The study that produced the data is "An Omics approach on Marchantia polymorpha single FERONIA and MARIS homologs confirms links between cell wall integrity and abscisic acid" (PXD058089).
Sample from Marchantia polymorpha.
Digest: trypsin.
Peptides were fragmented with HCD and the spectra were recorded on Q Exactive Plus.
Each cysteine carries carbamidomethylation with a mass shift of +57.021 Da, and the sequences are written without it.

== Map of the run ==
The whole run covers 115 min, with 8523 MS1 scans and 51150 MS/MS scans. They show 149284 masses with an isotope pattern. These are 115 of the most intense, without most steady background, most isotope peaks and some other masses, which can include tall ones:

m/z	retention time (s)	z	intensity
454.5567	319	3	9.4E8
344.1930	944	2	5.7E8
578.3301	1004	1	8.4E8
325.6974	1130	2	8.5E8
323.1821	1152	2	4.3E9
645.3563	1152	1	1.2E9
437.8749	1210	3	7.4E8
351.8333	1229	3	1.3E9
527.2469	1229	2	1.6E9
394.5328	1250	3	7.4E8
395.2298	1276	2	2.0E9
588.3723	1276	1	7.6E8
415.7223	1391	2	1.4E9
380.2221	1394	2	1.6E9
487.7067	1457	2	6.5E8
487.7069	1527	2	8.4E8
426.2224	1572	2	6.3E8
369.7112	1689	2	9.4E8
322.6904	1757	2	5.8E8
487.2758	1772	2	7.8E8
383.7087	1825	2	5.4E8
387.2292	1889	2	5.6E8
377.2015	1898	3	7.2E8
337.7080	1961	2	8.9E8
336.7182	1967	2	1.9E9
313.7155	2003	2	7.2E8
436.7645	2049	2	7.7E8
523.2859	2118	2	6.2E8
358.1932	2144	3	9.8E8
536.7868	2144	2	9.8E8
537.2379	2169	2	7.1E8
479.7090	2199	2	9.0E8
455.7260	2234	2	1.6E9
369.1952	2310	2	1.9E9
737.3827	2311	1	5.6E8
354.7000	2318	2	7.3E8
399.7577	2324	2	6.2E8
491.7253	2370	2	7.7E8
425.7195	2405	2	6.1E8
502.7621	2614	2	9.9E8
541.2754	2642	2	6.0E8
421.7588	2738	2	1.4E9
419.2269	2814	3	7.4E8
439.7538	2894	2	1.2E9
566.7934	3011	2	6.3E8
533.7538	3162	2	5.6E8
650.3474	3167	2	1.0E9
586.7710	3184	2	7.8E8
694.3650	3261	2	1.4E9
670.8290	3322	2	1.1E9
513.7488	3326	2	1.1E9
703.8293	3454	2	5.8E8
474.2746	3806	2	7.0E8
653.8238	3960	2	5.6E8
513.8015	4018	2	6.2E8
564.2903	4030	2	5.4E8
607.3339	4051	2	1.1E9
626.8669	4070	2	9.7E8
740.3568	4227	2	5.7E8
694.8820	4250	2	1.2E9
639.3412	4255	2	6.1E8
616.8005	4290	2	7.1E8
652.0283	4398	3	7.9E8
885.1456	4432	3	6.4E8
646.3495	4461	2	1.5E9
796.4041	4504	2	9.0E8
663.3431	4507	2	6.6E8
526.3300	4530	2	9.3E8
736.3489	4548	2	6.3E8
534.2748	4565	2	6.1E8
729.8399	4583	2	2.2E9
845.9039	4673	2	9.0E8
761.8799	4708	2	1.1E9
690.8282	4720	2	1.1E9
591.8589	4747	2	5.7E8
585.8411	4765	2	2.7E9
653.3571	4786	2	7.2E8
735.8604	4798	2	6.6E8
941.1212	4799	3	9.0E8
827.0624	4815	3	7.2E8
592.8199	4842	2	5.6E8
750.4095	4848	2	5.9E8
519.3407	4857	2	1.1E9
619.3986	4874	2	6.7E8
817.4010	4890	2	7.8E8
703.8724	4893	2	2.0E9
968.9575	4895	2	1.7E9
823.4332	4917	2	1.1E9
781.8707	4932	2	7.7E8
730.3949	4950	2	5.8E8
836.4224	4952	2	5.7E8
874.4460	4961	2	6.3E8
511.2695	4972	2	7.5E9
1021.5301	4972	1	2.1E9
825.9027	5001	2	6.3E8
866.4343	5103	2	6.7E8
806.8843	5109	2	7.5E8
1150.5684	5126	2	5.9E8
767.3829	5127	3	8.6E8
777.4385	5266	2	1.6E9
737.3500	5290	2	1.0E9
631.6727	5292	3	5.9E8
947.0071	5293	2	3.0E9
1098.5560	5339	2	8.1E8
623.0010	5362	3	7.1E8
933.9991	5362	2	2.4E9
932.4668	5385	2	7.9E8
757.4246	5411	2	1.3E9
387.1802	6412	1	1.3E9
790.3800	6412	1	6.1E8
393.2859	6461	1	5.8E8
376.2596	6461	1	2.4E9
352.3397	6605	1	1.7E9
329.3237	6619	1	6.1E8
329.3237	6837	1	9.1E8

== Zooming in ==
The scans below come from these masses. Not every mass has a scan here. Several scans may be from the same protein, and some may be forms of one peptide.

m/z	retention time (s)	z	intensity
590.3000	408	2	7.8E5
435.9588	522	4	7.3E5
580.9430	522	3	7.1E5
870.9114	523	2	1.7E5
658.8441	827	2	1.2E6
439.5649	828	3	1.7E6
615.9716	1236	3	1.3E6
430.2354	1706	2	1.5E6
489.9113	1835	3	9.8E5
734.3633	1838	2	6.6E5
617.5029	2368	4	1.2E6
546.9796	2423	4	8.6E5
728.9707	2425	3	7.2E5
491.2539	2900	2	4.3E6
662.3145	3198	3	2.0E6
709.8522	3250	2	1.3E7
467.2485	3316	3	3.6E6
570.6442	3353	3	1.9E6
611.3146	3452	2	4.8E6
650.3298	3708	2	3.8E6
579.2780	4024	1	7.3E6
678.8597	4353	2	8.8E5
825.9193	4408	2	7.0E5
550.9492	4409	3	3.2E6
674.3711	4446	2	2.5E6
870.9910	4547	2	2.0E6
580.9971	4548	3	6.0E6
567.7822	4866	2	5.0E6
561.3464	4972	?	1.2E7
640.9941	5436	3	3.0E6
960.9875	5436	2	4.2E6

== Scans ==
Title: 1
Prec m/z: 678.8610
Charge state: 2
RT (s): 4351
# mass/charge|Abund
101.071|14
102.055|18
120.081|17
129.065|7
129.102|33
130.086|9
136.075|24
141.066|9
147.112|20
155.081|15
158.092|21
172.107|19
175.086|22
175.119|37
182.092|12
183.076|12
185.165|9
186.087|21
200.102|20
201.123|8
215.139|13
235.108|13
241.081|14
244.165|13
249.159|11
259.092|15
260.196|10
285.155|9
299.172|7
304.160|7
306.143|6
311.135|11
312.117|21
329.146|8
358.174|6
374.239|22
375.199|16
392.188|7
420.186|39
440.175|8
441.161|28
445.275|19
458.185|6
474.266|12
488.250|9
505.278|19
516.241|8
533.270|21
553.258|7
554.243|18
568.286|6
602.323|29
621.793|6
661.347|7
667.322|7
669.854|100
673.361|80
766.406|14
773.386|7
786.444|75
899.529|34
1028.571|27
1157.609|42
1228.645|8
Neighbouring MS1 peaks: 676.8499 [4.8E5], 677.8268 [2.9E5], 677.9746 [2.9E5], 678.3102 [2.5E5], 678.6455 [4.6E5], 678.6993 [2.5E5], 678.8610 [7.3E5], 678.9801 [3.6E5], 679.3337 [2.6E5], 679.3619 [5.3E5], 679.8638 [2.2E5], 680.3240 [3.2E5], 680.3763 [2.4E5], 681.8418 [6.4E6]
Best hit: QAEELLAQVAER
Assignment confidence: very high
What each peak is: 175.119 -> y1 | 304.160 -> y2 | 375.199 -> y3 | 474.266 -> y4 | 602.323 -> y5 | 673.361 -> y6 | 786.444 -> y7 | 899.529 -> y8 | 1028.571 -> y9 | 1157.609 -> y10 | 1228.645 -> y11 | 200.102 -> b2 | 329.146 -> b3 | 458.185 -> b4 | 158.092 -> y1-NH3 | 358.174 -> y3-NH3 | 182.092 -> b2-H2O | 183.076 -> b2-NH3 | 311.135 -> b3-H2O | 312.117 -> b3-NH3 | 440.175 -> b4-H2O | 441.161 -> b4-NH3 | 553.258 -> b5-H2O | 554.243 -> b5-NH3 | 667.322 -> b6-NH3 | 101.071 -> a1 | 172.107 -> a2 | 669.854 -> parent-H2O 2+ | 241.081 -> internal EE-H2O | 259.092 -> internal EE | 299.172 -> internal AQV | 102.055 -> imm E

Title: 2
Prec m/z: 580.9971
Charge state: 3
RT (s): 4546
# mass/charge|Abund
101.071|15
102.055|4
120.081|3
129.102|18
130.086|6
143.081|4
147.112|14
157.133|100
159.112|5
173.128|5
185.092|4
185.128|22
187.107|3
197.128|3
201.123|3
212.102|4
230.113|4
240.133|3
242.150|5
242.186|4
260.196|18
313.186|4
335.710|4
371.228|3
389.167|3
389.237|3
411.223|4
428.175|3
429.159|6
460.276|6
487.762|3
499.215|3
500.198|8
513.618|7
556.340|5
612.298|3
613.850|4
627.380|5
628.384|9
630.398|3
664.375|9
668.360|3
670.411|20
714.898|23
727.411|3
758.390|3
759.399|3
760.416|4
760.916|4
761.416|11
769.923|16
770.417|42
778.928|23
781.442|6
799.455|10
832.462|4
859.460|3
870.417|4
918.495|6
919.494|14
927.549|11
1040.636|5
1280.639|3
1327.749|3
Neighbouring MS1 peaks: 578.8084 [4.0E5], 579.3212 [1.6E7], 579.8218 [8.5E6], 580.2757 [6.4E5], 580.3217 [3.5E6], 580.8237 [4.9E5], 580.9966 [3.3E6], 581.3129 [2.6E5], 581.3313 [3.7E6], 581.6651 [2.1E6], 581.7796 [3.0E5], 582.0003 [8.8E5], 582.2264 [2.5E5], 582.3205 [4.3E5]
Best hit: AIQTTDALKEPLAELK
Assignment confidence: very high
What each peak is: 147.112 -> y1 | 260.196 -> y2 | 389.237 -> y3 | 460.276 -> y4 | 670.411 -> y6 | 335.710 -> y6 2+ | 799.455 -> y7 | 927.549 -> y8 | 1040.636 -> y9 | 556.340 -> y10 2+ | 613.850 -> y11 2+ | 1327.749 -> y12 | 664.375 -> y12 2+ | 714.898 -> y13 2+ | 778.928 -> y14 2+ | 185.128 -> b2 | 313.186 -> b3 | 129.102 -> y1-H2O | 130.086 -> y1-NH3 | 242.186 -> y2-H2O | 371.228 -> y3-H2O | 781.442 -> y7-H2O | 769.923 -> y14-H2O 2+ | 770.417 -> y14-NH3 2+ | 612.298 -> b6-H2O | 668.360 -> b13-NH3 2+ | 157.133 -> a2 | 212.102 -> internal QT-H2O | 230.113 -> internal QT | 242.150 -> internal IQ | 389.167 -> internal TTDA | 411.223 -> internal EPLA | 101.071 -> imm Q | 102.055 -> imm E

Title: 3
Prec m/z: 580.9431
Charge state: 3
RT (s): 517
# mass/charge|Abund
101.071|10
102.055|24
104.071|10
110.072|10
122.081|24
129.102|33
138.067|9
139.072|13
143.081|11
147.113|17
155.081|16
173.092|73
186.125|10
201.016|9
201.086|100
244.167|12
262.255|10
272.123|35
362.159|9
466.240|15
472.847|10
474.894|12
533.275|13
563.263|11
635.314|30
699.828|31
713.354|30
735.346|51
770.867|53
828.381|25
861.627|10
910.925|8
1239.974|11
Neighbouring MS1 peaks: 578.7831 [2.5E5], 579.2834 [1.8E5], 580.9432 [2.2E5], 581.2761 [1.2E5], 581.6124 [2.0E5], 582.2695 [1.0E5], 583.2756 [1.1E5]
Best hit: AEAAEGGAAGKDPSSHASK
Assignment confidence: high
What each peak is: 147.113 -> y1 | 713.354 -> y7 | 828.381 -> y8 | 635.314 -> y14 2+ | 699.828 -> y15 2+ | 735.346 -> y16 2+ | 770.867 -> y17 2+ | 201.086 -> b2 | 272.123 -> b3 | 563.263 -> b13 2+ | 129.102 -> y1-H2O | 173.092 -> a2 | 143.081 -> internal AA | 186.125 -> internal GK | 102.055 -> imm E | 110.072 -> imm H

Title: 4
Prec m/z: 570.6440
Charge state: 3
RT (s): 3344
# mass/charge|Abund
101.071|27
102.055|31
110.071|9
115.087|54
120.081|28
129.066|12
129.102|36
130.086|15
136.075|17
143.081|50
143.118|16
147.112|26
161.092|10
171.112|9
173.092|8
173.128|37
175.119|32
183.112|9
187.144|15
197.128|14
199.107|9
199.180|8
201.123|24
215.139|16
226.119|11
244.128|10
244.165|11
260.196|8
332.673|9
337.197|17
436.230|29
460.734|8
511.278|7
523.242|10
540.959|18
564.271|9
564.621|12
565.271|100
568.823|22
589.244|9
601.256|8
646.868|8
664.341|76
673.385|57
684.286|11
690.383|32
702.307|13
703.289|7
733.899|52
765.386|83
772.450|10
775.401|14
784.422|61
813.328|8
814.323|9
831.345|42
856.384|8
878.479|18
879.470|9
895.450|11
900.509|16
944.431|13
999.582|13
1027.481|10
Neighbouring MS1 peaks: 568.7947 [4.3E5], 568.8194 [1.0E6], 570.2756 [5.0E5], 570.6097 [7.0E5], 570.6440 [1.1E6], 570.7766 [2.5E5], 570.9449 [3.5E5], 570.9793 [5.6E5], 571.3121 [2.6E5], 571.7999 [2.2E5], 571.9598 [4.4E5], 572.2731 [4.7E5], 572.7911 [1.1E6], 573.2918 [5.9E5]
Best hit: AATSSGVHVQVPAASSLK
Assignment confidence: very high
What each peak is: 147.112 -> y1 | 260.196 -> y2 | 673.385 -> y7 | 337.197 -> y7 2+ | 772.450 -> y8 | 900.509 -> y9 | 999.582 -> y10 | 568.823 -> y11 2+ | 646.868 -> y13 2+ | 690.383 -> y14 2+ | 733.899 -> y15 2+ | 784.422 -> y16 2+ | 143.081 -> b2 | 244.128 -> b3 | 129.102 -> y1-H2O | 130.086 -> y1-NH3 | 226.119 -> b3-H2O | 460.734 -> b10-H2O 2+ | 115.087 -> a2 | 101.071 -> imm Q | 110.071 -> imm H
Probable second peptide in the scan: GANKDDTELTVENFR (3+), giving 129.066 -> b2 | 175.119 -> y1 | 436.230 -> y3 | 565.271 -> y4 | 601.256 -> b6 | 664.341 -> y5 | 702.307 -> b7 | 765.386 -> y6 | 831.345 -> b8 | 944.431 -> b9

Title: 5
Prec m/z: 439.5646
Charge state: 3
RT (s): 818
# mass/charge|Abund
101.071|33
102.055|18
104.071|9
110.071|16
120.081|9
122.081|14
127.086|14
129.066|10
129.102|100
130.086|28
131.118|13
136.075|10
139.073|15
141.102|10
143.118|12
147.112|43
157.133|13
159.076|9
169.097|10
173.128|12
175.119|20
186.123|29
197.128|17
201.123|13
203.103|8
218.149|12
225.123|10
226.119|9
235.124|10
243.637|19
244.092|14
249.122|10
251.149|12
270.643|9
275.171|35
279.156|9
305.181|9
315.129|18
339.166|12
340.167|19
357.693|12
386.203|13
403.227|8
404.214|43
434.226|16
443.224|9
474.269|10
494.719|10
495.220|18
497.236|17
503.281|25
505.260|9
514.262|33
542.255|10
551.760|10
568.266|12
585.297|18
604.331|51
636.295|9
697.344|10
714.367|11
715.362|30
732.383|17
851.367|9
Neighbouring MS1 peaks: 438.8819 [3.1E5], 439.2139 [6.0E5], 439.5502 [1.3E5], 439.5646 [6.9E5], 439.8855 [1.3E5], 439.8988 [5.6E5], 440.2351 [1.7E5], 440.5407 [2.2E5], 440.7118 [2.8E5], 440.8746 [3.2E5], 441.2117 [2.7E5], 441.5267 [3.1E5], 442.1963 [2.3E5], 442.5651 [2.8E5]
Best hit: AKDQAAQTVEGAK
Assignment confidence: very high
What each peak is: 147.112 -> y1 | 218.149 -> y2 | 275.171 -> y3 | 404.214 -> y4 | 503.281 -> y5 | 604.331 -> y6 | 732.383 -> y7 | 443.224 -> b4 | 514.262 -> b5 | 585.297 -> b6 | 129.102 -> y1-H2O | 130.086 -> y1-NH3 | 201.123 -> y2-NH3 | 386.203 -> y4-H2O | 715.362 -> y7-NH3 | 357.693 -> y7-H2O 2+ | 497.236 -> b5-NH3 | 249.122 -> b5-NH3 2+ | 568.266 -> b6-NH3 | 315.129 -> internal DQA | 101.071 -> imm Q | 102.055 -> imm E
Probable second peptide in the scan: NVIHGSDSAESAK (3+), giving 305.181 -> y3 | 434.226 -> y4 | 505.260 -> y5 | 851.367 -> y9

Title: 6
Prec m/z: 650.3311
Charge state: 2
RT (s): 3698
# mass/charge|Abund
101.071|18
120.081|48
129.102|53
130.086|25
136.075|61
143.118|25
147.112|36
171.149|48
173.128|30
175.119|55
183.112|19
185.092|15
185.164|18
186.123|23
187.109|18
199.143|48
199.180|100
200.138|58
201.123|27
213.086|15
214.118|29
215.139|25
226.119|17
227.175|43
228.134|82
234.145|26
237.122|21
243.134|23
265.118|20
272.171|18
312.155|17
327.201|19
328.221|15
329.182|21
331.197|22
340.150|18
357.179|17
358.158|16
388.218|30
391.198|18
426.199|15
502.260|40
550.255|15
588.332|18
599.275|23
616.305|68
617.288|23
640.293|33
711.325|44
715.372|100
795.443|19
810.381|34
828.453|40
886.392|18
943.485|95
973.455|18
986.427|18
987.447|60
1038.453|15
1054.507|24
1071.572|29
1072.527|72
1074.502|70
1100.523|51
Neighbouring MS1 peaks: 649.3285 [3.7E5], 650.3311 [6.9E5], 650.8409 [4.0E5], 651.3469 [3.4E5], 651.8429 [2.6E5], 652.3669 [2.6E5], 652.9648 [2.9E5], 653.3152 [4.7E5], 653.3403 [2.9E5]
Best hit: GGIEDLVNNGPSK
Assignment confidence: very high
What each peak is: 147.112 -> y1 | 234.145 -> y2 | 331.197 -> y3 | 388.218 -> y4 | 502.260 -> y5 | 616.305 -> y6 | 715.372 -> y7 | 828.453 -> y8 | 943.485 -> y9 | 1072.527 -> y10 | 228.134 -> b3 | 357.179 -> b4 | 129.102 -> y1-H2O | 130.086 -> y1-NH3 | 599.275 -> y6-NH3 | 1054.507 -> y10-H2O | 200.138 -> a3 | 329.182 -> a4 | 327.201 -> internal LVN | 340.150 -> internal IED-H2O | 358.158 -> internal IED

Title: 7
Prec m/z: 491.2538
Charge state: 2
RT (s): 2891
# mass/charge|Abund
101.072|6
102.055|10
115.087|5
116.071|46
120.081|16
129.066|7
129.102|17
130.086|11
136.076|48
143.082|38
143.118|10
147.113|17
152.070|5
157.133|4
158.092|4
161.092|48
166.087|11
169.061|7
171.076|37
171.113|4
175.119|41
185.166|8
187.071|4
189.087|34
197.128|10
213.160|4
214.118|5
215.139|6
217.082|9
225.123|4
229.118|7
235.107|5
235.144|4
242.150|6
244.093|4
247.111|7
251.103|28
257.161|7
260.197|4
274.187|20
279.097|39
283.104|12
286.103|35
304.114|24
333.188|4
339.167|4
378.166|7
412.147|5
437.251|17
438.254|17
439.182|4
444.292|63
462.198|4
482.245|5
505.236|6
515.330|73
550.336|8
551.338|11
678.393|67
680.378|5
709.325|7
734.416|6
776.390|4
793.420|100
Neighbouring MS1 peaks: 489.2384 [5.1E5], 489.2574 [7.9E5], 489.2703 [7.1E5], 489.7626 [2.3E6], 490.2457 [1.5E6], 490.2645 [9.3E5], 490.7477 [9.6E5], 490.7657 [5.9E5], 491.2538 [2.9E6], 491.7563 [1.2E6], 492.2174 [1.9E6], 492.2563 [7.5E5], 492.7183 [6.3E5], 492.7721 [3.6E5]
Best hit: STDYAGLVR
Assignment confidence: very high
What each peak is: 175.119 -> y1 | 274.187 -> y2 | 444.292 -> y4 | 515.330 -> y5 | 678.393 -> y6 | 793.420 -> y7 | 189.087 -> b2 | 304.114 -> b3 | 158.092 -> y1-NH3 | 257.161 -> y2-NH3 | 776.390 -> y7-NH3 | 171.076 -> b2-H2O | 286.103 -> b3-H2O | 161.092 -> a2 | 482.245 -> parent-H2O 2+ | 101.072 -> internal AG-CO | 129.066 -> internal AG | 143.118 -> internal GL-CO | 171.113 -> internal GL | 185.166 -> internal LV-CO | 213.160 -> internal LV | 217.082 -> internal TD | 235.107 -> internal YA | 242.150 -> internal AGL | 251.103 -> internal DY-CO | 279.097 -> internal DY | 136.076 -> imm Y

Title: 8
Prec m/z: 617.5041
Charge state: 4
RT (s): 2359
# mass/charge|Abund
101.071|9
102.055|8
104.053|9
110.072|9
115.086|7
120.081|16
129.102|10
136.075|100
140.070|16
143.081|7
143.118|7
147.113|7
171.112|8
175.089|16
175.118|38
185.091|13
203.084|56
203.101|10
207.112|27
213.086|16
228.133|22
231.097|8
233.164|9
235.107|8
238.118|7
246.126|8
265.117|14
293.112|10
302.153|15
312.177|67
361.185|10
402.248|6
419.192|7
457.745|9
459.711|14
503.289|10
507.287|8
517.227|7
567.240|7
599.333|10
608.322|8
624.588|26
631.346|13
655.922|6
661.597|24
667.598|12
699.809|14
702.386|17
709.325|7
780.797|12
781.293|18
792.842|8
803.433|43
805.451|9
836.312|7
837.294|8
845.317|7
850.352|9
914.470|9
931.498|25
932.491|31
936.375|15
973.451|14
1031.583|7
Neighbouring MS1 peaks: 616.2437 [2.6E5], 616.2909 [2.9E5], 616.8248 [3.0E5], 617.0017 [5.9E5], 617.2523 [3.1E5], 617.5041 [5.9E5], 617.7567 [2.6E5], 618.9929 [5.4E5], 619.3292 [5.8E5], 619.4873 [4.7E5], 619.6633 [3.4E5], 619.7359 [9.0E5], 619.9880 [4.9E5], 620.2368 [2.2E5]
Best hit: ETAYEGDDADHIDDGYDRDHR picked at isotope +2
Assignment confidence: very high
What each peak is: 175.118 -> y1 | 312.177 -> y2 | 459.711 -> y7 2+ | 517.227 -> y8 2+ | 699.809 -> y11 2+ | 792.842 -> y13 2+ | 850.352 -> y14 2+ | 567.240 -> y14 3+ | 936.375 -> y16 2+ | 624.588 -> y16 3+ | 667.598 -> y17 3+ | 231.097 -> b2 | 213.086 -> b2-H2O | 102.055 -> a1 | 203.101 -> a2 | 110.072 -> imm H | 136.075 -> imm Y

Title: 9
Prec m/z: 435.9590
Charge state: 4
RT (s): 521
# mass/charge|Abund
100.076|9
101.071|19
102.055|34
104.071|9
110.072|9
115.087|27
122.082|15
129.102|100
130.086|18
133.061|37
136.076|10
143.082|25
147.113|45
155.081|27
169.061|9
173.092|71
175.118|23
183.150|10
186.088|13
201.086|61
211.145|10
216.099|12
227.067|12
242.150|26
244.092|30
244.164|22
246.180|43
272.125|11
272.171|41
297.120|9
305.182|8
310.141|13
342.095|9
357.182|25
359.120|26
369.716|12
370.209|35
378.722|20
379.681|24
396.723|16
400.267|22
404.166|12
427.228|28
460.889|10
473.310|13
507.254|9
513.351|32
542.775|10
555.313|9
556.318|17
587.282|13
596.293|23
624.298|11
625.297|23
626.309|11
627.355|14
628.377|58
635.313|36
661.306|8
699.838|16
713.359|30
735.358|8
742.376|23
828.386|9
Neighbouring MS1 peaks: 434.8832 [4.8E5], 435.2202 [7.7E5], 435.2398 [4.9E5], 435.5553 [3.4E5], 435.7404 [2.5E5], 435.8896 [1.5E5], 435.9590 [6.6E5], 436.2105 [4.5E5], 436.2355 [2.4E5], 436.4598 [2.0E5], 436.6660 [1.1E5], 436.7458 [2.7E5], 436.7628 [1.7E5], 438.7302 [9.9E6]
Same neutral mass as scan 3, at another charge and at about the same time. Recurring here: that scan's b2, b3, y1, y7, y8, y14 2+, y15 2+ and y16 2+.
Best hit: AEAAEGGAAGKDPSSHASK
Assignment confidence: very high
What each peak is: 147.113 -> y1 | 305.182 -> y3 | 713.359 -> y7 | 357.182 -> y7 2+ | 828.386 -> y8 | 507.254 -> y10 2+ | 542.775 -> y11 2+ | 635.313 -> y14 2+ | 699.838 -> y15 2+ | 735.358 -> y16 2+ | 201.086 -> b2 | 272.125 -> b3 | 129.102 -> y1-H2O | 130.086 -> y1-NH3 | 626.309 -> y14-H2O 2+ | 173.092 -> a2 | 186.088 -> internal GGA | 102.055 -> imm E | 110.072 -> imm H
Probable second peptide in the scan: DQDLKPR (2+), giving 175.118 -> y1 | 244.092 -> b2 | 272.171 -> y2 | 359.120 -> b3 | 400.267 -> y3 | 513.351 -> y4 | 628.377 -> y5

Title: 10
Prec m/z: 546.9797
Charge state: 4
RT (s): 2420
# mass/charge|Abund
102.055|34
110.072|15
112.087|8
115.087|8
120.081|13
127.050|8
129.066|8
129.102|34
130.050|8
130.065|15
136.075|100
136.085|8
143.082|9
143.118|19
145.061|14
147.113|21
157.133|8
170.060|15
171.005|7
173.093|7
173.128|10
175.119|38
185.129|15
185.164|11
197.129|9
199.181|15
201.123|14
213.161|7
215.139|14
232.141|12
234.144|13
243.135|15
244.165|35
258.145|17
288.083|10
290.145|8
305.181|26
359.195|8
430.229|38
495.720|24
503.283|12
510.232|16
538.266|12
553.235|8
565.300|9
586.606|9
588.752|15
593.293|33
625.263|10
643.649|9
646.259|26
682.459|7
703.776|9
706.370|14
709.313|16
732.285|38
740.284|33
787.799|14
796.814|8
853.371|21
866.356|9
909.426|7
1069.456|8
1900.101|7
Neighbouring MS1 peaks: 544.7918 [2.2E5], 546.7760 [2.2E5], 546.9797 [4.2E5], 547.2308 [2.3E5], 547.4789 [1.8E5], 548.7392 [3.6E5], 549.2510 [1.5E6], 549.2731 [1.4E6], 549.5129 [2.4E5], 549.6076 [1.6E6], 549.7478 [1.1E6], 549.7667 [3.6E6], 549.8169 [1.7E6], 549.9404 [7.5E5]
Best hit: KETAYEGDDADHIDDGYDR
Assignment confidence: very high
What each peak is: 175.119 -> y1 | 290.145 -> y2 | 510.232 -> y4 | 625.263 -> y5 | 740.284 -> y6 | 853.371 -> y7 | 495.720 -> y8 2+ | 553.235 -> y9 2+ | 588.752 -> y10 2+ | 646.259 -> y11 2+ | 703.776 -> y12 2+ | 732.285 -> y13 2+ | 796.814 -> y14 2+ | 258.145 -> b2 | 359.195 -> b3 | 430.229 -> b4 | 593.293 -> b5 | 787.799 -> y14-H2O 2+ | 565.300 -> a5 | 173.093 -> internal TA | 288.083 -> internal GDD | 102.055 -> imm E | 110.072 -> imm H | 112.087 -> imm R-NH3 | 136.075 -> imm Y

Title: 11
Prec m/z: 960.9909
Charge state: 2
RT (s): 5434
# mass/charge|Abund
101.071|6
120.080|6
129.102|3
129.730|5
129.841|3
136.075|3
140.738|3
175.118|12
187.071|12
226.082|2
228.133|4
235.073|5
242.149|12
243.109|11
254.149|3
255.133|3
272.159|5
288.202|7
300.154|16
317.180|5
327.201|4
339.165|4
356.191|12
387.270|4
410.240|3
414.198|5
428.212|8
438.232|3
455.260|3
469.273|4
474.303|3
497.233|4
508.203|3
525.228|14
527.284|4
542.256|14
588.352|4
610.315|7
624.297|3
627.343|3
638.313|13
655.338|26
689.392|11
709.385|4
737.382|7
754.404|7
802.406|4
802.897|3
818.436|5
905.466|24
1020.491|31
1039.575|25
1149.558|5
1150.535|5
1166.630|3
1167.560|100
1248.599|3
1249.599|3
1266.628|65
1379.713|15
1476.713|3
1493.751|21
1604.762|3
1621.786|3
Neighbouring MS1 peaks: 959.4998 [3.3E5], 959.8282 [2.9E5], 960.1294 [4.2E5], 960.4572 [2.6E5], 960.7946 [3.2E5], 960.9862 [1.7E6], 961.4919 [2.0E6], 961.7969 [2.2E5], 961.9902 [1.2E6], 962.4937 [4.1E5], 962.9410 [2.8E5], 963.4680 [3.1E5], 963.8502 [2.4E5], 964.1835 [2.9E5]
Best hit: DALQNLVFDSETNSVLR
Assignment confidence: very high
What each peak is: 175.118 -> y1 | 288.202 -> y2 | 387.270 -> y3 | 474.303 -> y4 | 689.392 -> y6 | 818.436 -> y7 | 905.466 -> y8 | 1020.491 -> y9 | 1167.560 -> y10 | 1266.628 -> y11 | 1379.713 -> y12 | 1493.751 -> y13 | 187.071 -> b2 | 300.154 -> b3 | 428.212 -> b4 | 542.256 -> b5 | 655.338 -> b6 | 754.404 -> b7 | 1149.558 -> y10-H2O | 1150.535 -> y10-NH3 | 1249.599 -> y11-NH3 | 802.406 -> y14-H2O 2+ | 802.897 -> y14-NH3 2+ | 525.228 -> b5-NH3 | 638.313 -> b6-NH3 | 737.382 -> b7-NH3 | 272.159 -> a3 | 627.343 -> a6 | 228.133 -> internal NL | 242.149 -> internal LQ | 243.109 -> internal QN | 327.201 -> internal NLV | 356.191 -> internal LQN | 455.260 -> internal QNLV | 469.273 -> internal LQNL | 101.071 -> imm Q | 120.080 -> imm F

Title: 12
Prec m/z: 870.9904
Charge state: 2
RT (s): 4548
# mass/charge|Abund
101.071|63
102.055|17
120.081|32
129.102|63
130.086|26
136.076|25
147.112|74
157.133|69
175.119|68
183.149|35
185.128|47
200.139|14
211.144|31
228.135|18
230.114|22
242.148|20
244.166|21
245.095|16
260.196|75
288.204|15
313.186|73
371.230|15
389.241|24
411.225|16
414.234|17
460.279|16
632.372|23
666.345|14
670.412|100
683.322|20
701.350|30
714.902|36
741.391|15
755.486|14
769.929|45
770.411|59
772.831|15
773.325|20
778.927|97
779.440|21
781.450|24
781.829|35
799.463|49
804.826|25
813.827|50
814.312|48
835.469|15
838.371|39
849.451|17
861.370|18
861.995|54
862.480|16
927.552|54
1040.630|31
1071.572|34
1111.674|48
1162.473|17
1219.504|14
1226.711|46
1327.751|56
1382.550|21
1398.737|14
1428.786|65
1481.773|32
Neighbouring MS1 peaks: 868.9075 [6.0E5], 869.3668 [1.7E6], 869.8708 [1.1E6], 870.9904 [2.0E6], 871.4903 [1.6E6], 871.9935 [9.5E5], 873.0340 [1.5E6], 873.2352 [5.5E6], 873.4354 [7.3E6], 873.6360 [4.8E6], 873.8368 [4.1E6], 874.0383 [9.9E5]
The same neutral mass as scan 2, at another charge and at about the same time. The peaks in common include that scan's y4, y6, y7, y8, y9, y12, y13 2+ and y14 2+.
Best hit: AIQTTDALKEPLAELK
Assignment confidence: very high
What each peak is: 147.112 -> y1 | 260.196 -> y2 | 389.241 -> y3 | 460.279 -> y4 | 670.412 -> y6 | 799.463 -> y7 | 927.552 -> y8 | 1040.630 -> y9 | 1111.674 -> y10 | 1226.711 -> y11 | 1327.751 -> y12 | 1428.786 -> y13 | 714.902 -> y13 2+ | 778.927 -> y14 2+ | 835.469 -> y15 2+ | 185.128 -> b2 | 313.186 -> b3 | 414.234 -> b4 | 701.350 -> b7 | 1071.572 -> b10 | 1481.773 -> b14 | 741.391 -> b14 2+ | 129.102 -> y1-H2O | 130.086 -> y1-NH3 | 371.230 -> y3-H2O | 781.450 -> y7-H2O | 769.929 -> y14-H2O 2+ | 770.411 -> y14-NH3 2+ | 683.322 -> b7-H2O | 157.133 -> a2 | 861.995 -> parent-H2O 2+ | 862.480 -> parent-NH3 2+ | 183.149 -> internal PL-CO | 211.144 -> internal PL | 230.114 -> internal QT | 242.148 -> internal IQ | 411.225 -> internal EPLA | 101.071 -> imm Q | 102.055 -> imm E

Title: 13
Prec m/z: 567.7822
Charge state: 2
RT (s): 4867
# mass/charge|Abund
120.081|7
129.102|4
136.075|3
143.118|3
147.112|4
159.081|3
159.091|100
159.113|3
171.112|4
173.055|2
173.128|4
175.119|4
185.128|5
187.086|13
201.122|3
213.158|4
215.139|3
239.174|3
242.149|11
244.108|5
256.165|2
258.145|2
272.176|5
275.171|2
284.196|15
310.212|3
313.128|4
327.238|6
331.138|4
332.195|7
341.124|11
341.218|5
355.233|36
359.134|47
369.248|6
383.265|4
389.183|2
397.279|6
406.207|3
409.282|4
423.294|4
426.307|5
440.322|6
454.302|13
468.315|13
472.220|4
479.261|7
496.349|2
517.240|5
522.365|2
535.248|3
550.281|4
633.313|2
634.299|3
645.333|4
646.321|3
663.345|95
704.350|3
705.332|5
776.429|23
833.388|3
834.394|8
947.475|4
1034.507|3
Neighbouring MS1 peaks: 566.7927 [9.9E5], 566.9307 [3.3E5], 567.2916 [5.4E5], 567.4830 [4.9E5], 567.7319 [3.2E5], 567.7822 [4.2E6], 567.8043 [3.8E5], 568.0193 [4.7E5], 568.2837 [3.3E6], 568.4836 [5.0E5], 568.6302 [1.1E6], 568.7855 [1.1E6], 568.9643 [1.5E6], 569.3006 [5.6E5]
Best hit: DGWIPSFGQK
Assignment confidence: very high
What each peak is: 147.112 -> y1 | 275.171 -> y2 | 332.195 -> y3 | 479.261 -> y4 | 663.345 -> y6 | 776.429 -> y7 | 173.055 -> b2 | 359.134 -> b3 | 472.220 -> b4 | 129.102 -> y1-H2O | 258.145 -> y2-NH3 | 645.333 -> y6-H2O | 646.321 -> y6-NH3 | 341.124 -> b3-H2O | 331.138 -> a3 | 244.108 -> internal GW | 389.183 -> internal PSFG | 517.240 -> internal PSFGQ | 120.081 -> imm F | 159.091 -> imm W

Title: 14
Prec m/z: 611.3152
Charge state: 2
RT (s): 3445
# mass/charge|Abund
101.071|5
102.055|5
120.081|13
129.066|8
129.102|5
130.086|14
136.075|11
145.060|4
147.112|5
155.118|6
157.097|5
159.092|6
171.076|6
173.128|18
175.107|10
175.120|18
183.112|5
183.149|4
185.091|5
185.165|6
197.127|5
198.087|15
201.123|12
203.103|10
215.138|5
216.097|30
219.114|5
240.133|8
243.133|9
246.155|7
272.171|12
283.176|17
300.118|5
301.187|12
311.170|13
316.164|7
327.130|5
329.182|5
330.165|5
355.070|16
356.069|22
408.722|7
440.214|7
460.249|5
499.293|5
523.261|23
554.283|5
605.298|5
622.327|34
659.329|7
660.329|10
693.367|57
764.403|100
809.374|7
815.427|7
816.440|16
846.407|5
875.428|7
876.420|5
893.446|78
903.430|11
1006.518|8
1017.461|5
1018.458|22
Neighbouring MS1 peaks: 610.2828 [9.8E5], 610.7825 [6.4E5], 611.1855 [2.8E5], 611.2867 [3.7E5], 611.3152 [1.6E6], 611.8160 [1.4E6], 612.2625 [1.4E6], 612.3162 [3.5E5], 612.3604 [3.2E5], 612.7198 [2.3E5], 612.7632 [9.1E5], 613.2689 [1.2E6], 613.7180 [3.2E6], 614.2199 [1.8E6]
Best hit: AGSLEAAVNYAR
Assignment confidence: very high
What each peak is: 175.120 -> y1 | 246.155 -> y2 | 523.261 -> y4 | 622.327 -> y5 | 693.367 -> y6 | 764.403 -> y7 | 893.446 -> y8 | 129.066 -> b2 | 216.097 -> b3 | 329.182 -> b4 | 605.298 -> y5-NH3 | 875.428 -> y8-H2O | 876.420 -> y8-NH3 | 198.087 -> b3-H2O | 311.170 -> b4-H2O | 440.214 -> b5-H2O | 101.071 -> a2 | 301.187 -> a4 | 145.060 -> internal GS | 173.128 -> internal SL-CO | 183.112 -> internal SL-H2O | 201.123 -> internal SL | 215.138 -> internal LE-CO | 243.133 -> internal LE | 330.165 -> internal SLE | 102.055 -> imm E | 136.075 -> imm Y

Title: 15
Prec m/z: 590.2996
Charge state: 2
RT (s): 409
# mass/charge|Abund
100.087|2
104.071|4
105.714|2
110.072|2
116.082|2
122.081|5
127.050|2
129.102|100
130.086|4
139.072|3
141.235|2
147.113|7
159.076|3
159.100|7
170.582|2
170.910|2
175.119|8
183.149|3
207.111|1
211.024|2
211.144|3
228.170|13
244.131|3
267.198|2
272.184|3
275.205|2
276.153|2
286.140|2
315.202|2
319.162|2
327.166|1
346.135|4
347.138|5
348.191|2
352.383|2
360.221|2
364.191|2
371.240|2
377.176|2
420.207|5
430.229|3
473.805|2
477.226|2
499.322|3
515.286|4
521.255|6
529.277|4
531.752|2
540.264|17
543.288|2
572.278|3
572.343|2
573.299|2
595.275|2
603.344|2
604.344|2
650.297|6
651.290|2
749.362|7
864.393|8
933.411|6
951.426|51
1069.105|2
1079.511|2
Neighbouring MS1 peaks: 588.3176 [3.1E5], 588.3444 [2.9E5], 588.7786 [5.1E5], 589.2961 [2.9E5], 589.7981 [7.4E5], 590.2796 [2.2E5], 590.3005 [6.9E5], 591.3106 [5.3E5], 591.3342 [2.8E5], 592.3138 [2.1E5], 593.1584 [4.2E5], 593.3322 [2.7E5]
Best hit: VKSDVETTGDK picked at isotope +1
Assignment confidence: very high
What each peak is: 147.113 -> y1 | 319.162 -> y3 | 420.207 -> y4 | 521.255 -> y5 | 650.297 -> y6 | 749.362 -> y7 | 864.393 -> y8 | 951.426 -> y9 | 1079.511 -> y10 | 540.264 -> y10 2+ | 228.170 -> b2 | 315.202 -> b3 | 430.229 -> b4 | 129.102 -> y1-H2O | 130.086 -> y1-NH3 | 244.131 -> y2-H2O | 933.411 -> y9-H2O | 531.752 -> y10-NH3 2+ | 211.144 -> b2-NH3

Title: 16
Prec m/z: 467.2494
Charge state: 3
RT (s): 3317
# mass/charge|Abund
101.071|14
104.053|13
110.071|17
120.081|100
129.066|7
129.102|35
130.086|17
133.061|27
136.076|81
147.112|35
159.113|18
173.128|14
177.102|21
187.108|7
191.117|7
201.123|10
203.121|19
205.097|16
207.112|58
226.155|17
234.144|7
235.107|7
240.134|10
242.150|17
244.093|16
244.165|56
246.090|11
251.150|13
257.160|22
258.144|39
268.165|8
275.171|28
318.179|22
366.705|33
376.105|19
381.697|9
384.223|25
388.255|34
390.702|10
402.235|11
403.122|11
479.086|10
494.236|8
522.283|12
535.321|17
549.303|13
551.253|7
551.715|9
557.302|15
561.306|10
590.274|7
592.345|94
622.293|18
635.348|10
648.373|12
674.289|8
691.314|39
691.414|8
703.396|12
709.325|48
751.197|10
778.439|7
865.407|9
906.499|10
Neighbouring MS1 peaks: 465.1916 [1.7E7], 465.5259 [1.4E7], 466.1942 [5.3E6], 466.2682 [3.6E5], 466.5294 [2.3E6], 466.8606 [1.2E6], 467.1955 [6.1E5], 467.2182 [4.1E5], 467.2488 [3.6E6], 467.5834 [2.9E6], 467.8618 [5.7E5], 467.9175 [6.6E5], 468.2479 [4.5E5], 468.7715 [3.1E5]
Best hit: DQLHGASVGFIQK
Assignment confidence: very high
What each peak is: 147.112 -> y1 | 275.171 -> y2 | 388.255 -> y3 | 535.321 -> y4 | 268.165 -> y4 2+ | 592.345 -> y5 | 691.414 -> y6 | 778.439 -> y7 | 906.499 -> y9 | 522.283 -> y10 2+ | 244.093 -> b2 | 494.236 -> b4 | 551.253 -> b5 | 622.293 -> b6 | 709.325 -> b7 | 865.407 -> b9 | 129.102 -> y1-H2O | 130.086 -> y1-NH3 | 257.160 -> y2-H2O | 258.144 -> y2-NH3 | 691.314 -> b7-H2O | 129.066 -> internal GA | 159.113 -> internal SV-CO | 177.102 -> internal GF-CO | 187.108 -> internal SV | 205.097 -> internal GF | 242.150 -> internal QL | 251.150 -> internal LH | 318.179 -> internal GFI | 101.071 -> imm Q | 110.071 -> imm H | 120.081 -> imm F

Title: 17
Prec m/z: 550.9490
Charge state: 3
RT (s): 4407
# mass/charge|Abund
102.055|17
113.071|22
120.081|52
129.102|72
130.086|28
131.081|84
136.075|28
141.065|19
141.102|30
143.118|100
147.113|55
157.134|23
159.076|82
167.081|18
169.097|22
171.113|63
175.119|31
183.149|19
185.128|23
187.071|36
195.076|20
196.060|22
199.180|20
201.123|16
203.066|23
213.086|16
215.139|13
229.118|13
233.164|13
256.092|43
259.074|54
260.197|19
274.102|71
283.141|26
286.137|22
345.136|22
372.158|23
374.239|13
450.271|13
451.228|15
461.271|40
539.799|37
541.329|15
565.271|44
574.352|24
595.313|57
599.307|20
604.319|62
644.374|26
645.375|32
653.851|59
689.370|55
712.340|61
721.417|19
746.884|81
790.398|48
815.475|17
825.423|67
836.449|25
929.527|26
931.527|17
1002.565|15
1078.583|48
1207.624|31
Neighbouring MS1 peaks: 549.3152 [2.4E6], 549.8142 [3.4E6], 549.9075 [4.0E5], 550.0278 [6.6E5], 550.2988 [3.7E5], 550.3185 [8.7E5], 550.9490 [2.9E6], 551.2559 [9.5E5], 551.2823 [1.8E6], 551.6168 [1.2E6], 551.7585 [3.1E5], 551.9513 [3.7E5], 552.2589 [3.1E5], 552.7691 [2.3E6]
Best hit: ASDAVEGGKDFLSNLK
Assignment confidence: very high
What each peak is: 147.113 -> y1 | 260.197 -> y2 | 374.239 -> y3 | 461.271 -> y4 | 574.352 -> y5 | 721.417 -> y6 | 836.449 -> y7 | 1078.583 -> y10 | 539.799 -> y10 2+ | 1207.624 -> y11 | 604.319 -> y11 2+ | 653.851 -> y12 2+ | 689.370 -> y13 2+ | 746.884 -> y14 2+ | 790.398 -> y15 2+ | 159.076 -> b2 | 274.102 -> b3 | 345.136 -> b4 | 129.102 -> y1-H2O | 130.086 -> y1-NH3 | 595.313 -> y11-H2O 2+ | 141.065 -> b2-H2O | 256.092 -> b3-H2O | 131.081 -> a2 | 143.118 -> internal AV-CO | 171.113 -> internal AV | 187.071 -> internal DA | 201.123 -> internal LS | 203.066 -> internal SD | 229.118 -> internal VE | 286.137 -> internal DAV | 102.055 -> imm E | 120.081 -> imm F

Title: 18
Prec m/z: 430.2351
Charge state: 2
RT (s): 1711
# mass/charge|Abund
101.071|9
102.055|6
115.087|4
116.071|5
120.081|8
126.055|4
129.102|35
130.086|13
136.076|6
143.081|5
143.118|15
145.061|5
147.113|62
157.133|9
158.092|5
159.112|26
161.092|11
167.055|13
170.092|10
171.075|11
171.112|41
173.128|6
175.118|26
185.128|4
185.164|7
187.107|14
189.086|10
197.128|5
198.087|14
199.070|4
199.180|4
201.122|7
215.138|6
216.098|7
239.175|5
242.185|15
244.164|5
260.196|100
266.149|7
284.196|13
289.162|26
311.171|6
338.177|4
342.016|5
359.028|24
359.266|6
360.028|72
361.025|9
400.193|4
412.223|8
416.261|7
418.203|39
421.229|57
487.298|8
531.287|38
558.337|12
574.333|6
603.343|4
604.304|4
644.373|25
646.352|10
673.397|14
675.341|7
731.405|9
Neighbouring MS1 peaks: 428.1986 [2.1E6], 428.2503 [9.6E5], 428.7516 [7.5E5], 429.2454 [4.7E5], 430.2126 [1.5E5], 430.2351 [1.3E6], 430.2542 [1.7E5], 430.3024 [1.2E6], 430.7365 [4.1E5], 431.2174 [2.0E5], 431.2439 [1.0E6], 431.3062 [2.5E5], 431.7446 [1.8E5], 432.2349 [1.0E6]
Best hit: QSLLENR
Assignment confidence: very high
What each peak is: 175.118 -> y1 | 289.162 -> y2 | 418.203 -> y3 | 531.287 -> y4 | 266.149 -> y4 2+ | 644.373 -> y5 | 731.405 -> y6 | 216.098 -> b2 | 158.092 -> y1-NH3 | 400.193 -> y3-H2O | 198.087 -> b2-H2O | 199.070 -> b2-NH3 | 311.171 -> b3-H2O | 101.071 -> a1 | 421.229 -> parent-H2O 2+ | 102.055 -> imm E

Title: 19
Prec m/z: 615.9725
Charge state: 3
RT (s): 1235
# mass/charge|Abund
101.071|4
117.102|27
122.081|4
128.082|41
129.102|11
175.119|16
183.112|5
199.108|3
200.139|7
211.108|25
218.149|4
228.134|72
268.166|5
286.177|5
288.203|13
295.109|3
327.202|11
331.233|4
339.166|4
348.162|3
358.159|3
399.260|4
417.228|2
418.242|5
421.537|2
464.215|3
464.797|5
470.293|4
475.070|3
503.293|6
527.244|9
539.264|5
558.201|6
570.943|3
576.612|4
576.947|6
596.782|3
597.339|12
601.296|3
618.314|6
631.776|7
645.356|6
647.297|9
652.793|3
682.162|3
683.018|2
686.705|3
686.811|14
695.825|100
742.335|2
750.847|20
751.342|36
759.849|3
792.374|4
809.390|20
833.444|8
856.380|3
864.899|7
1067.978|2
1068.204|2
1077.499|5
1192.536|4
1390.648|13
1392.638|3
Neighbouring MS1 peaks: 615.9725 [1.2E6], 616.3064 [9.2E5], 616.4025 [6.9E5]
Best hit: VQVQPTDEDSKDAERK picked at isotope +1
Assignment confidence: very high
What each peak is: 503.293 -> y4 | 618.314 -> y5 | 833.444 -> y7 | 417.228 -> y7 2+ | 1077.499 -> y9 | 539.264 -> y9 2+ | 1192.536 -> y10 | 596.782 -> y10 2+ | 647.297 -> y11 2+ | 1390.648 -> y12 | 695.825 -> y12 2+ | 759.849 -> y13 2+ | 809.390 -> y14 2+ | 228.134 -> b2 | 327.202 -> b3 | 129.102 -> y1-H2O | 601.296 -> y5-NH3 | 686.811 -> y12-H2O 2+ | 750.847 -> y13-H2O 2+ | 751.342 -> y13-NH3 2+ | 864.899 -> y15-NH3 2+ | 211.108 -> b2-NH3 | 200.139 -> a2 | 199.108 -> internal PT | 558.201 -> internal PTDED | 101.071 -> imm Q

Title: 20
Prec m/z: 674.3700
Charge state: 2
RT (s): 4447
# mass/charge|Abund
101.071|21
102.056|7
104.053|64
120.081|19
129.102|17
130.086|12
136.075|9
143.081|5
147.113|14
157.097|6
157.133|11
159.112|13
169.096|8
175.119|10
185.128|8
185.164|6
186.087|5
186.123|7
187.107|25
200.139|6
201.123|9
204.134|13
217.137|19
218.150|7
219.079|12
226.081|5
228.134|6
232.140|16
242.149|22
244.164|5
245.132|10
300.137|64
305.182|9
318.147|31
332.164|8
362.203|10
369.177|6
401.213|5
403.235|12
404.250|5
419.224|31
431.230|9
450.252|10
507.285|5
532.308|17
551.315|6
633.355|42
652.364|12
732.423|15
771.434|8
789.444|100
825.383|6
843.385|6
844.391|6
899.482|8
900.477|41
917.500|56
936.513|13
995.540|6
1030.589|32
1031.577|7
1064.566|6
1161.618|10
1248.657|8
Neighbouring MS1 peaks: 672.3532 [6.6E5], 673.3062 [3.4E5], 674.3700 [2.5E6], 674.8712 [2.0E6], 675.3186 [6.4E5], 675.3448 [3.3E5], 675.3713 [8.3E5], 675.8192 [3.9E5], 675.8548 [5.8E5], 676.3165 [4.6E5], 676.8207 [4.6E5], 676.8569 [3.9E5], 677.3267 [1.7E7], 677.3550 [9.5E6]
Best hit: VSMLQGVTLGGTGK
Assignment confidence: very high
What each peak is: 147.113 -> y1 | 204.134 -> y2 | 305.182 -> y3 | 362.203 -> y4 | 419.224 -> y5 | 532.308 -> y6 | 633.355 -> y7 | 732.423 -> y8 | 789.444 -> y9 | 917.500 -> y10 | 1030.589 -> y11 | 1161.618 -> y12 | 1248.657 -> y13 | 187.107 -> b2 | 318.147 -> b3 | 431.230 -> b4 | 129.102 -> y1-H2O | 130.086 -> y1-NH3 | 186.123 -> y2-H2O | 401.213 -> y5-H2O | 771.434 -> y9-H2O | 900.477 -> y10-NH3 | 450.252 -> y10-H2O 2+ | 507.285 -> y11-NH3 2+ | 169.096 -> b2-H2O | 300.137 -> b3-H2O | 159.112 -> a2 | 403.235 -> a4 | 157.097 -> internal GV | 186.087 -> internal QG | 201.123 -> internal VT | 217.137 -> internal ML-CO | 219.079 -> internal SM | 228.134 -> internal LGG | 242.149 -> internal LQ | 245.132 -> internal ML | 332.164 -> internal SML | 101.071 -> imm Q | 104.053 -> imm M

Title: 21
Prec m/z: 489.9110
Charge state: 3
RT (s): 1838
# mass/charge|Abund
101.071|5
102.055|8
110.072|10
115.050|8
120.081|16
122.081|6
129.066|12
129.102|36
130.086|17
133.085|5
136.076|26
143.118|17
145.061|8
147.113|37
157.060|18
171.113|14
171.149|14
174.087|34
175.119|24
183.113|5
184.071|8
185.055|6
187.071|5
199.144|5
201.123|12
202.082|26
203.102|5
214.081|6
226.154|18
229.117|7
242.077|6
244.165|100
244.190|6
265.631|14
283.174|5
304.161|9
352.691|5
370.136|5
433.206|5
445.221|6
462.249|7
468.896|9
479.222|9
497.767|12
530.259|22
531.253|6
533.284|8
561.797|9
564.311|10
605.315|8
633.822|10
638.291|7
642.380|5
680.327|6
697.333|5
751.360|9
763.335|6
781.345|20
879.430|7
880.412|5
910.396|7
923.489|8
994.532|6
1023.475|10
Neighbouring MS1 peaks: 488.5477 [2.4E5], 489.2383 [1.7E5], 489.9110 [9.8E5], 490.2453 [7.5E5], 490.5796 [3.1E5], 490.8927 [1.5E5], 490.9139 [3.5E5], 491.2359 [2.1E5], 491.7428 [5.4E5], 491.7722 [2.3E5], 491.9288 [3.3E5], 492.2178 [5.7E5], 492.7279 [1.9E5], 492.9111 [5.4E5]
Best hit: NSGSGAAGSHDVAIPK
Assignment confidence: very high
What each peak is: 147.113 -> y1 | 244.165 -> y2 | 642.380 -> y6 | 923.489 -> y9 | 462.249 -> y9 2+ | 994.532 -> y10 | 497.767 -> y10 2+ | 533.284 -> y11 2+ | 561.797 -> y12 2+ | 605.315 -> y13 2+ | 633.822 -> y14 2+ | 202.082 -> b2 | 129.102 -> y1-H2O | 130.086 -> y1-NH3 | 226.154 -> y2-H2O | 184.071 -> b2-H2O | 185.055 -> b2-NH3 | 242.077 -> b3-NH3 | 174.087 -> a2 | 101.071 -> internal GA-CO | 129.066 -> internal GA | 143.118 -> internal VA-CO | 145.061 -> internal SG | 171.113 -> internal VA | 110.072 -> imm H

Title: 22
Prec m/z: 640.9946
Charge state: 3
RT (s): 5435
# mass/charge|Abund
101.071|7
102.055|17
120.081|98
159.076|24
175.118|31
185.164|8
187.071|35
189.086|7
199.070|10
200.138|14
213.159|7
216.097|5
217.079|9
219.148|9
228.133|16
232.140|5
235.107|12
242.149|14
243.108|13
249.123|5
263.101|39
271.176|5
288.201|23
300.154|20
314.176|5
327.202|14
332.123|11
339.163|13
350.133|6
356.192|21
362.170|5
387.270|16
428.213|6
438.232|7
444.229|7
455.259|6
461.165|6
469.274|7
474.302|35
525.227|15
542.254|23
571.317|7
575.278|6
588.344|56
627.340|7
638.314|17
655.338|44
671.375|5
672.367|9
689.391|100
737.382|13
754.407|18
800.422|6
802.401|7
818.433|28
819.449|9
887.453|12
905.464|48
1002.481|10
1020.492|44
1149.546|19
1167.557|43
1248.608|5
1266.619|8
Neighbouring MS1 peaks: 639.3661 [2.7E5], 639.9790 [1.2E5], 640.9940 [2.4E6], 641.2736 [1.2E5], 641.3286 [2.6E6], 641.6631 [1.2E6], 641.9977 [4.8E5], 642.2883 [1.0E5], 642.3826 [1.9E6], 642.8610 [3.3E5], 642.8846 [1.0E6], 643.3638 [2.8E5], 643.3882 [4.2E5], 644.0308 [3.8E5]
The same neutral mass as scan 11, in a different charge state and at about the same time. Shared peaks include scan 11's y3, y4, y6, y7, y8, y9, y10 and y11.
Best hit: DALQNLVFDSETNSVLR
Assignment confidence: very high
What each peak is: 175.118 -> y1 | 288.201 -> y2 | 387.270 -> y3 | 474.302 -> y4 | 588.344 -> y5 | 689.391 -> y6 | 818.433 -> y7 | 905.464 -> y8 | 1020.492 -> y9 | 1167.557 -> y10 | 1266.619 -> y11 | 187.071 -> b2 | 300.154 -> b3 | 428.213 -> b4 | 542.254 -> b5 | 655.338 -> b6 | 754.407 -> b7 | 271.176 -> y2-NH3 | 571.317 -> y5-NH3 | 671.375 -> y6-H2O | 672.367 -> y6-NH3 | 800.422 -> y7-H2O | 887.453 -> y8-H2O | 444.229 -> y8-H2O 2+ | 1002.481 -> y9-H2O | 1149.546 -> y10-H2O | 575.278 -> y10-H2O 2+ | 1248.608 -> y11-H2O | 802.401 -> y14-H2O 2+ | 525.227 -> b5-NH3 | 638.314 -> b6-NH3 | 737.382 -> b7-NH3 | 159.076 -> a2 | 627.340 -> a6 | 185.164 -> internal LV-CO | 189.086 -> internal SE-CO | 199.070 -> internal SE-H2O | 200.138 -> internal NL-CO | 213.159 -> internal LV | 216.097 -> internal TN | 217.079 -> internal SE | 228.133 -> internal NL | 235.107 -> internal FD-CO | 242.149 -> internal LQ | 243.108 -> internal QN | 263.101 -> internal FD | 327.202 -> internal NLV | 332.123 -> internal FDS-H2O | 350.133 -> internal FDS | 356.192 -> internal LQN | 362.170 -> internal VFD | 455.259 -> internal QNLV | 469.274 -> internal LQNL | 101.071 -> imm Q | 102.055 -> imm E | 120.081 -> imm F

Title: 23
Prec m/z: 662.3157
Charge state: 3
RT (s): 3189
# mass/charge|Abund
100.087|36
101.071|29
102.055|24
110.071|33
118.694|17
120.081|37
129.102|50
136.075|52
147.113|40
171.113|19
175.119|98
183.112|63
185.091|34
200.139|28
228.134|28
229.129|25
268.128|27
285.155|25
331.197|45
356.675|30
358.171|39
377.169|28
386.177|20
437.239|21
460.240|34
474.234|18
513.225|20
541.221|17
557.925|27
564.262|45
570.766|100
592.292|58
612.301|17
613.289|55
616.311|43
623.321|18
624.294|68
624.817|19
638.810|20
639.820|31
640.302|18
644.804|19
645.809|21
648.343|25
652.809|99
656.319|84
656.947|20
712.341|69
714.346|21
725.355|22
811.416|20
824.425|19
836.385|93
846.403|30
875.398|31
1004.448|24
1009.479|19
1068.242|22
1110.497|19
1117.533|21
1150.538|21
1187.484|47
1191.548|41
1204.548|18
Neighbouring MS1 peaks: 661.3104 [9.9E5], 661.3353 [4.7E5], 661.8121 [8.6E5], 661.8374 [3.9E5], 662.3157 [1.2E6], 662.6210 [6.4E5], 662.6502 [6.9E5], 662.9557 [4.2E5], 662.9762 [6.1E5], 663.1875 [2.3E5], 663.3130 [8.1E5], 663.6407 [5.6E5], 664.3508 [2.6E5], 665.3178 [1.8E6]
Best hit: QGVQCTPPLEYPM[Oxidation]HPSK
Assignment confidence: very high
What each peak is: 147.113 -> y1 | 331.197 -> y3 | 712.341 -> y6 | 356.675 -> y6 2+ | 875.398 -> y7 | 1004.448 -> y8 | 1117.533 -> y9 | 656.319 -> y11 2+ | 285.155 -> b3 | 129.102 -> y1-H2O | 648.343 -> y6-CH4SO | 268.128 -> b3-NH3 | 101.071 -> a1 | 437.239 -> internal PPLE | 102.055 -> imm E | 110.071 -> imm H | 136.075 -> imm Y

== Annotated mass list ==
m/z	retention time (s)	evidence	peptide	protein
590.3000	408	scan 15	VKSDVETTGDK picked at isotope +1	Uncharacterized protein (A0AAF6BAA5)
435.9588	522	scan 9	AEAAEGGAAGKDPSSHASK	RRM domain-containing protein (A0A176VD18)
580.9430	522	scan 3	AEAAEGGAAGKDPSSHASK	RRM domain-containing protein (A0A176VD18)
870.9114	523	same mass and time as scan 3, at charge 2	AEAAEGGAAGKDPSSHASK	RRM domain-containing protein (A0A176VD18)
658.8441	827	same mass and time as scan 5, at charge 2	AKDQAAQTVEGAK	Uncharacterized protein (A0A176VVZ2)
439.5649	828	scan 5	AKDQAAQTVEGAK	Uncharacterized protein (A0A176VVZ2)
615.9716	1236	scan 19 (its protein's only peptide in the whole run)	VQVQPTDEDSKDAERK picked at isotope +1	Protein LTV1 homolog (A0A176WH87) (rests on one peptide)
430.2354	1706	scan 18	QSLLENR	serine O-acetyltransferase (A0AAF6AKI6)
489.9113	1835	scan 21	NSGSGAAGSHDVAIPK	RRM domain-containing protein (A0A176VD18)
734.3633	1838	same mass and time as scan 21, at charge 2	NSGSGAAGSHDVAIPK	RRM domain-containing protein (A0A176VD18)
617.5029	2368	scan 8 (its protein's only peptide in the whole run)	ETAYEGDDADHIDDGYDRDHR picked at isotope +2	RanBP2-type domain-containing protein (A0AAF6ARC2) (rests on one peptide)
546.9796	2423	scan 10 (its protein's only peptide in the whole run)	KETAYEGDDADHIDDGYDR	RanBP2-type domain-containing protein (A0AAF6ARC2) (rests on one peptide)
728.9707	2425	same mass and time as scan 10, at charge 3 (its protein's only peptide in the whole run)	KETAYEGDDADHIDDGYDR	RanBP2-type domain-containing protein (A0AAF6ARC2) (rests on one peptide)
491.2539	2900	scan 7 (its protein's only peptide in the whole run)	STDYAGLVR	Ubiquitin-like protease family profile domain-containing protein (A0A176VQU3) (rests on one peptide)
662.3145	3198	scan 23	QGVQCTPPLEYPM[Oxidation]HPSK	Bulb-type lectin domain-containing protein (A0A176W399)
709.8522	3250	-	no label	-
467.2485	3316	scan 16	DQLHGASVGFIQK	Uncharacterized protein (A0A176VVZ2)
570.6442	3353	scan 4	AATSSGVHVQVPAASSLK	Bulb-type lectin domain-containing protein (A0A176W399)
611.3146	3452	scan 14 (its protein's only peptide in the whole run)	AGSLEAAVNYAR	B30.2/SPRY domain-containing protein (A0AAF6AUH8) (rests on one peptide)
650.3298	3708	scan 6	GGIEDLVNNGPSK	Uncharacterized protein (A0AAF6BAA5)
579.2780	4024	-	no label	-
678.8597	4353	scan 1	QAEELLAQVAER	RRM domain-containing protein (A0A176VD18)
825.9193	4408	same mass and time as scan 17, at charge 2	ASDAVEGGKDFLSNLK	Uncharacterized protein (A0AAF6BAA5)
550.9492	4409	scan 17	ASDAVEGGKDFLSNLK	Uncharacterized protein (A0AAF6BAA5)
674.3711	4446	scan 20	VSMLQGVTLGGTGK	serine O-acetyltransferase (A0AAF6AKI6)
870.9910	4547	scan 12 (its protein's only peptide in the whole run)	AIQTTDALKEPLAELK	AB hydrolase-1 domain-containing protein (A0AAF6BLQ7) (rests on one peptide)
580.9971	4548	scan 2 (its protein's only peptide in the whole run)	AIQTTDALKEPLAELK	AB hydrolase-1 domain-containing protein (A0AAF6BLQ7) (rests on one peptide)
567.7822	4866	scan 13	DGWIPSFGQK	Uncharacterized protein (A0A176VVZ2)
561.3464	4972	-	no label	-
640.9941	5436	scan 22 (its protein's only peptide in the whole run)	DALQNLVFDSETNSVLR	RRM domain-containing protein (A0AAF6BV31) (rests on one peptide)
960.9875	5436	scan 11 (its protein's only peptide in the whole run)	DALQNLVFDSETNSVLR	RRM domain-containing protein (A0AAF6BV31) (rests on one peptide)

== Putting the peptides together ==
- Scans 1, 3, 9 and 21: 3 peptides of RRM domain-containing protein (AXG93_406s1690, A0A176VD18). These scans cover residues 647-665, 1398-1409 and 1413-1428 of its 2134 residues.
- Scans 4 and 23: 2 peptides of Bulb-type lectin domain-containing protein (AXG93_2277s1050, A0A176W399). These scans cover residues 115-132 and 216-232 of its 355 residues.
- Scans 5, 13 and 16: 3 peptides of Uncharacterized protein (AXG93_3856s1070, A0A176VVZ2). These scans cover residues 25-34, 40-52 and 122-134 of its 198 residues.
- Scans 6, 15 and 17: 3 peptides of Uncharacterized protein (Mp_4g15740, A0AAF6BAA5). These scans cover residues 200-223 and 253-268 of its 277 residues.
- Scans 8 and 10: 2 peptides of RanBP2-type domain-containing protein (Mp_1g17820, A0AAF6ARC2). These scans cover residues 94-115 of its 537 residues.
- Scans 18 and 20: 2 peptides of serine O-acetyltransferase (Mp_1g01870, A0AAF6AKI6). These scans cover residues 376-389 and 477-483 of its 490 residues.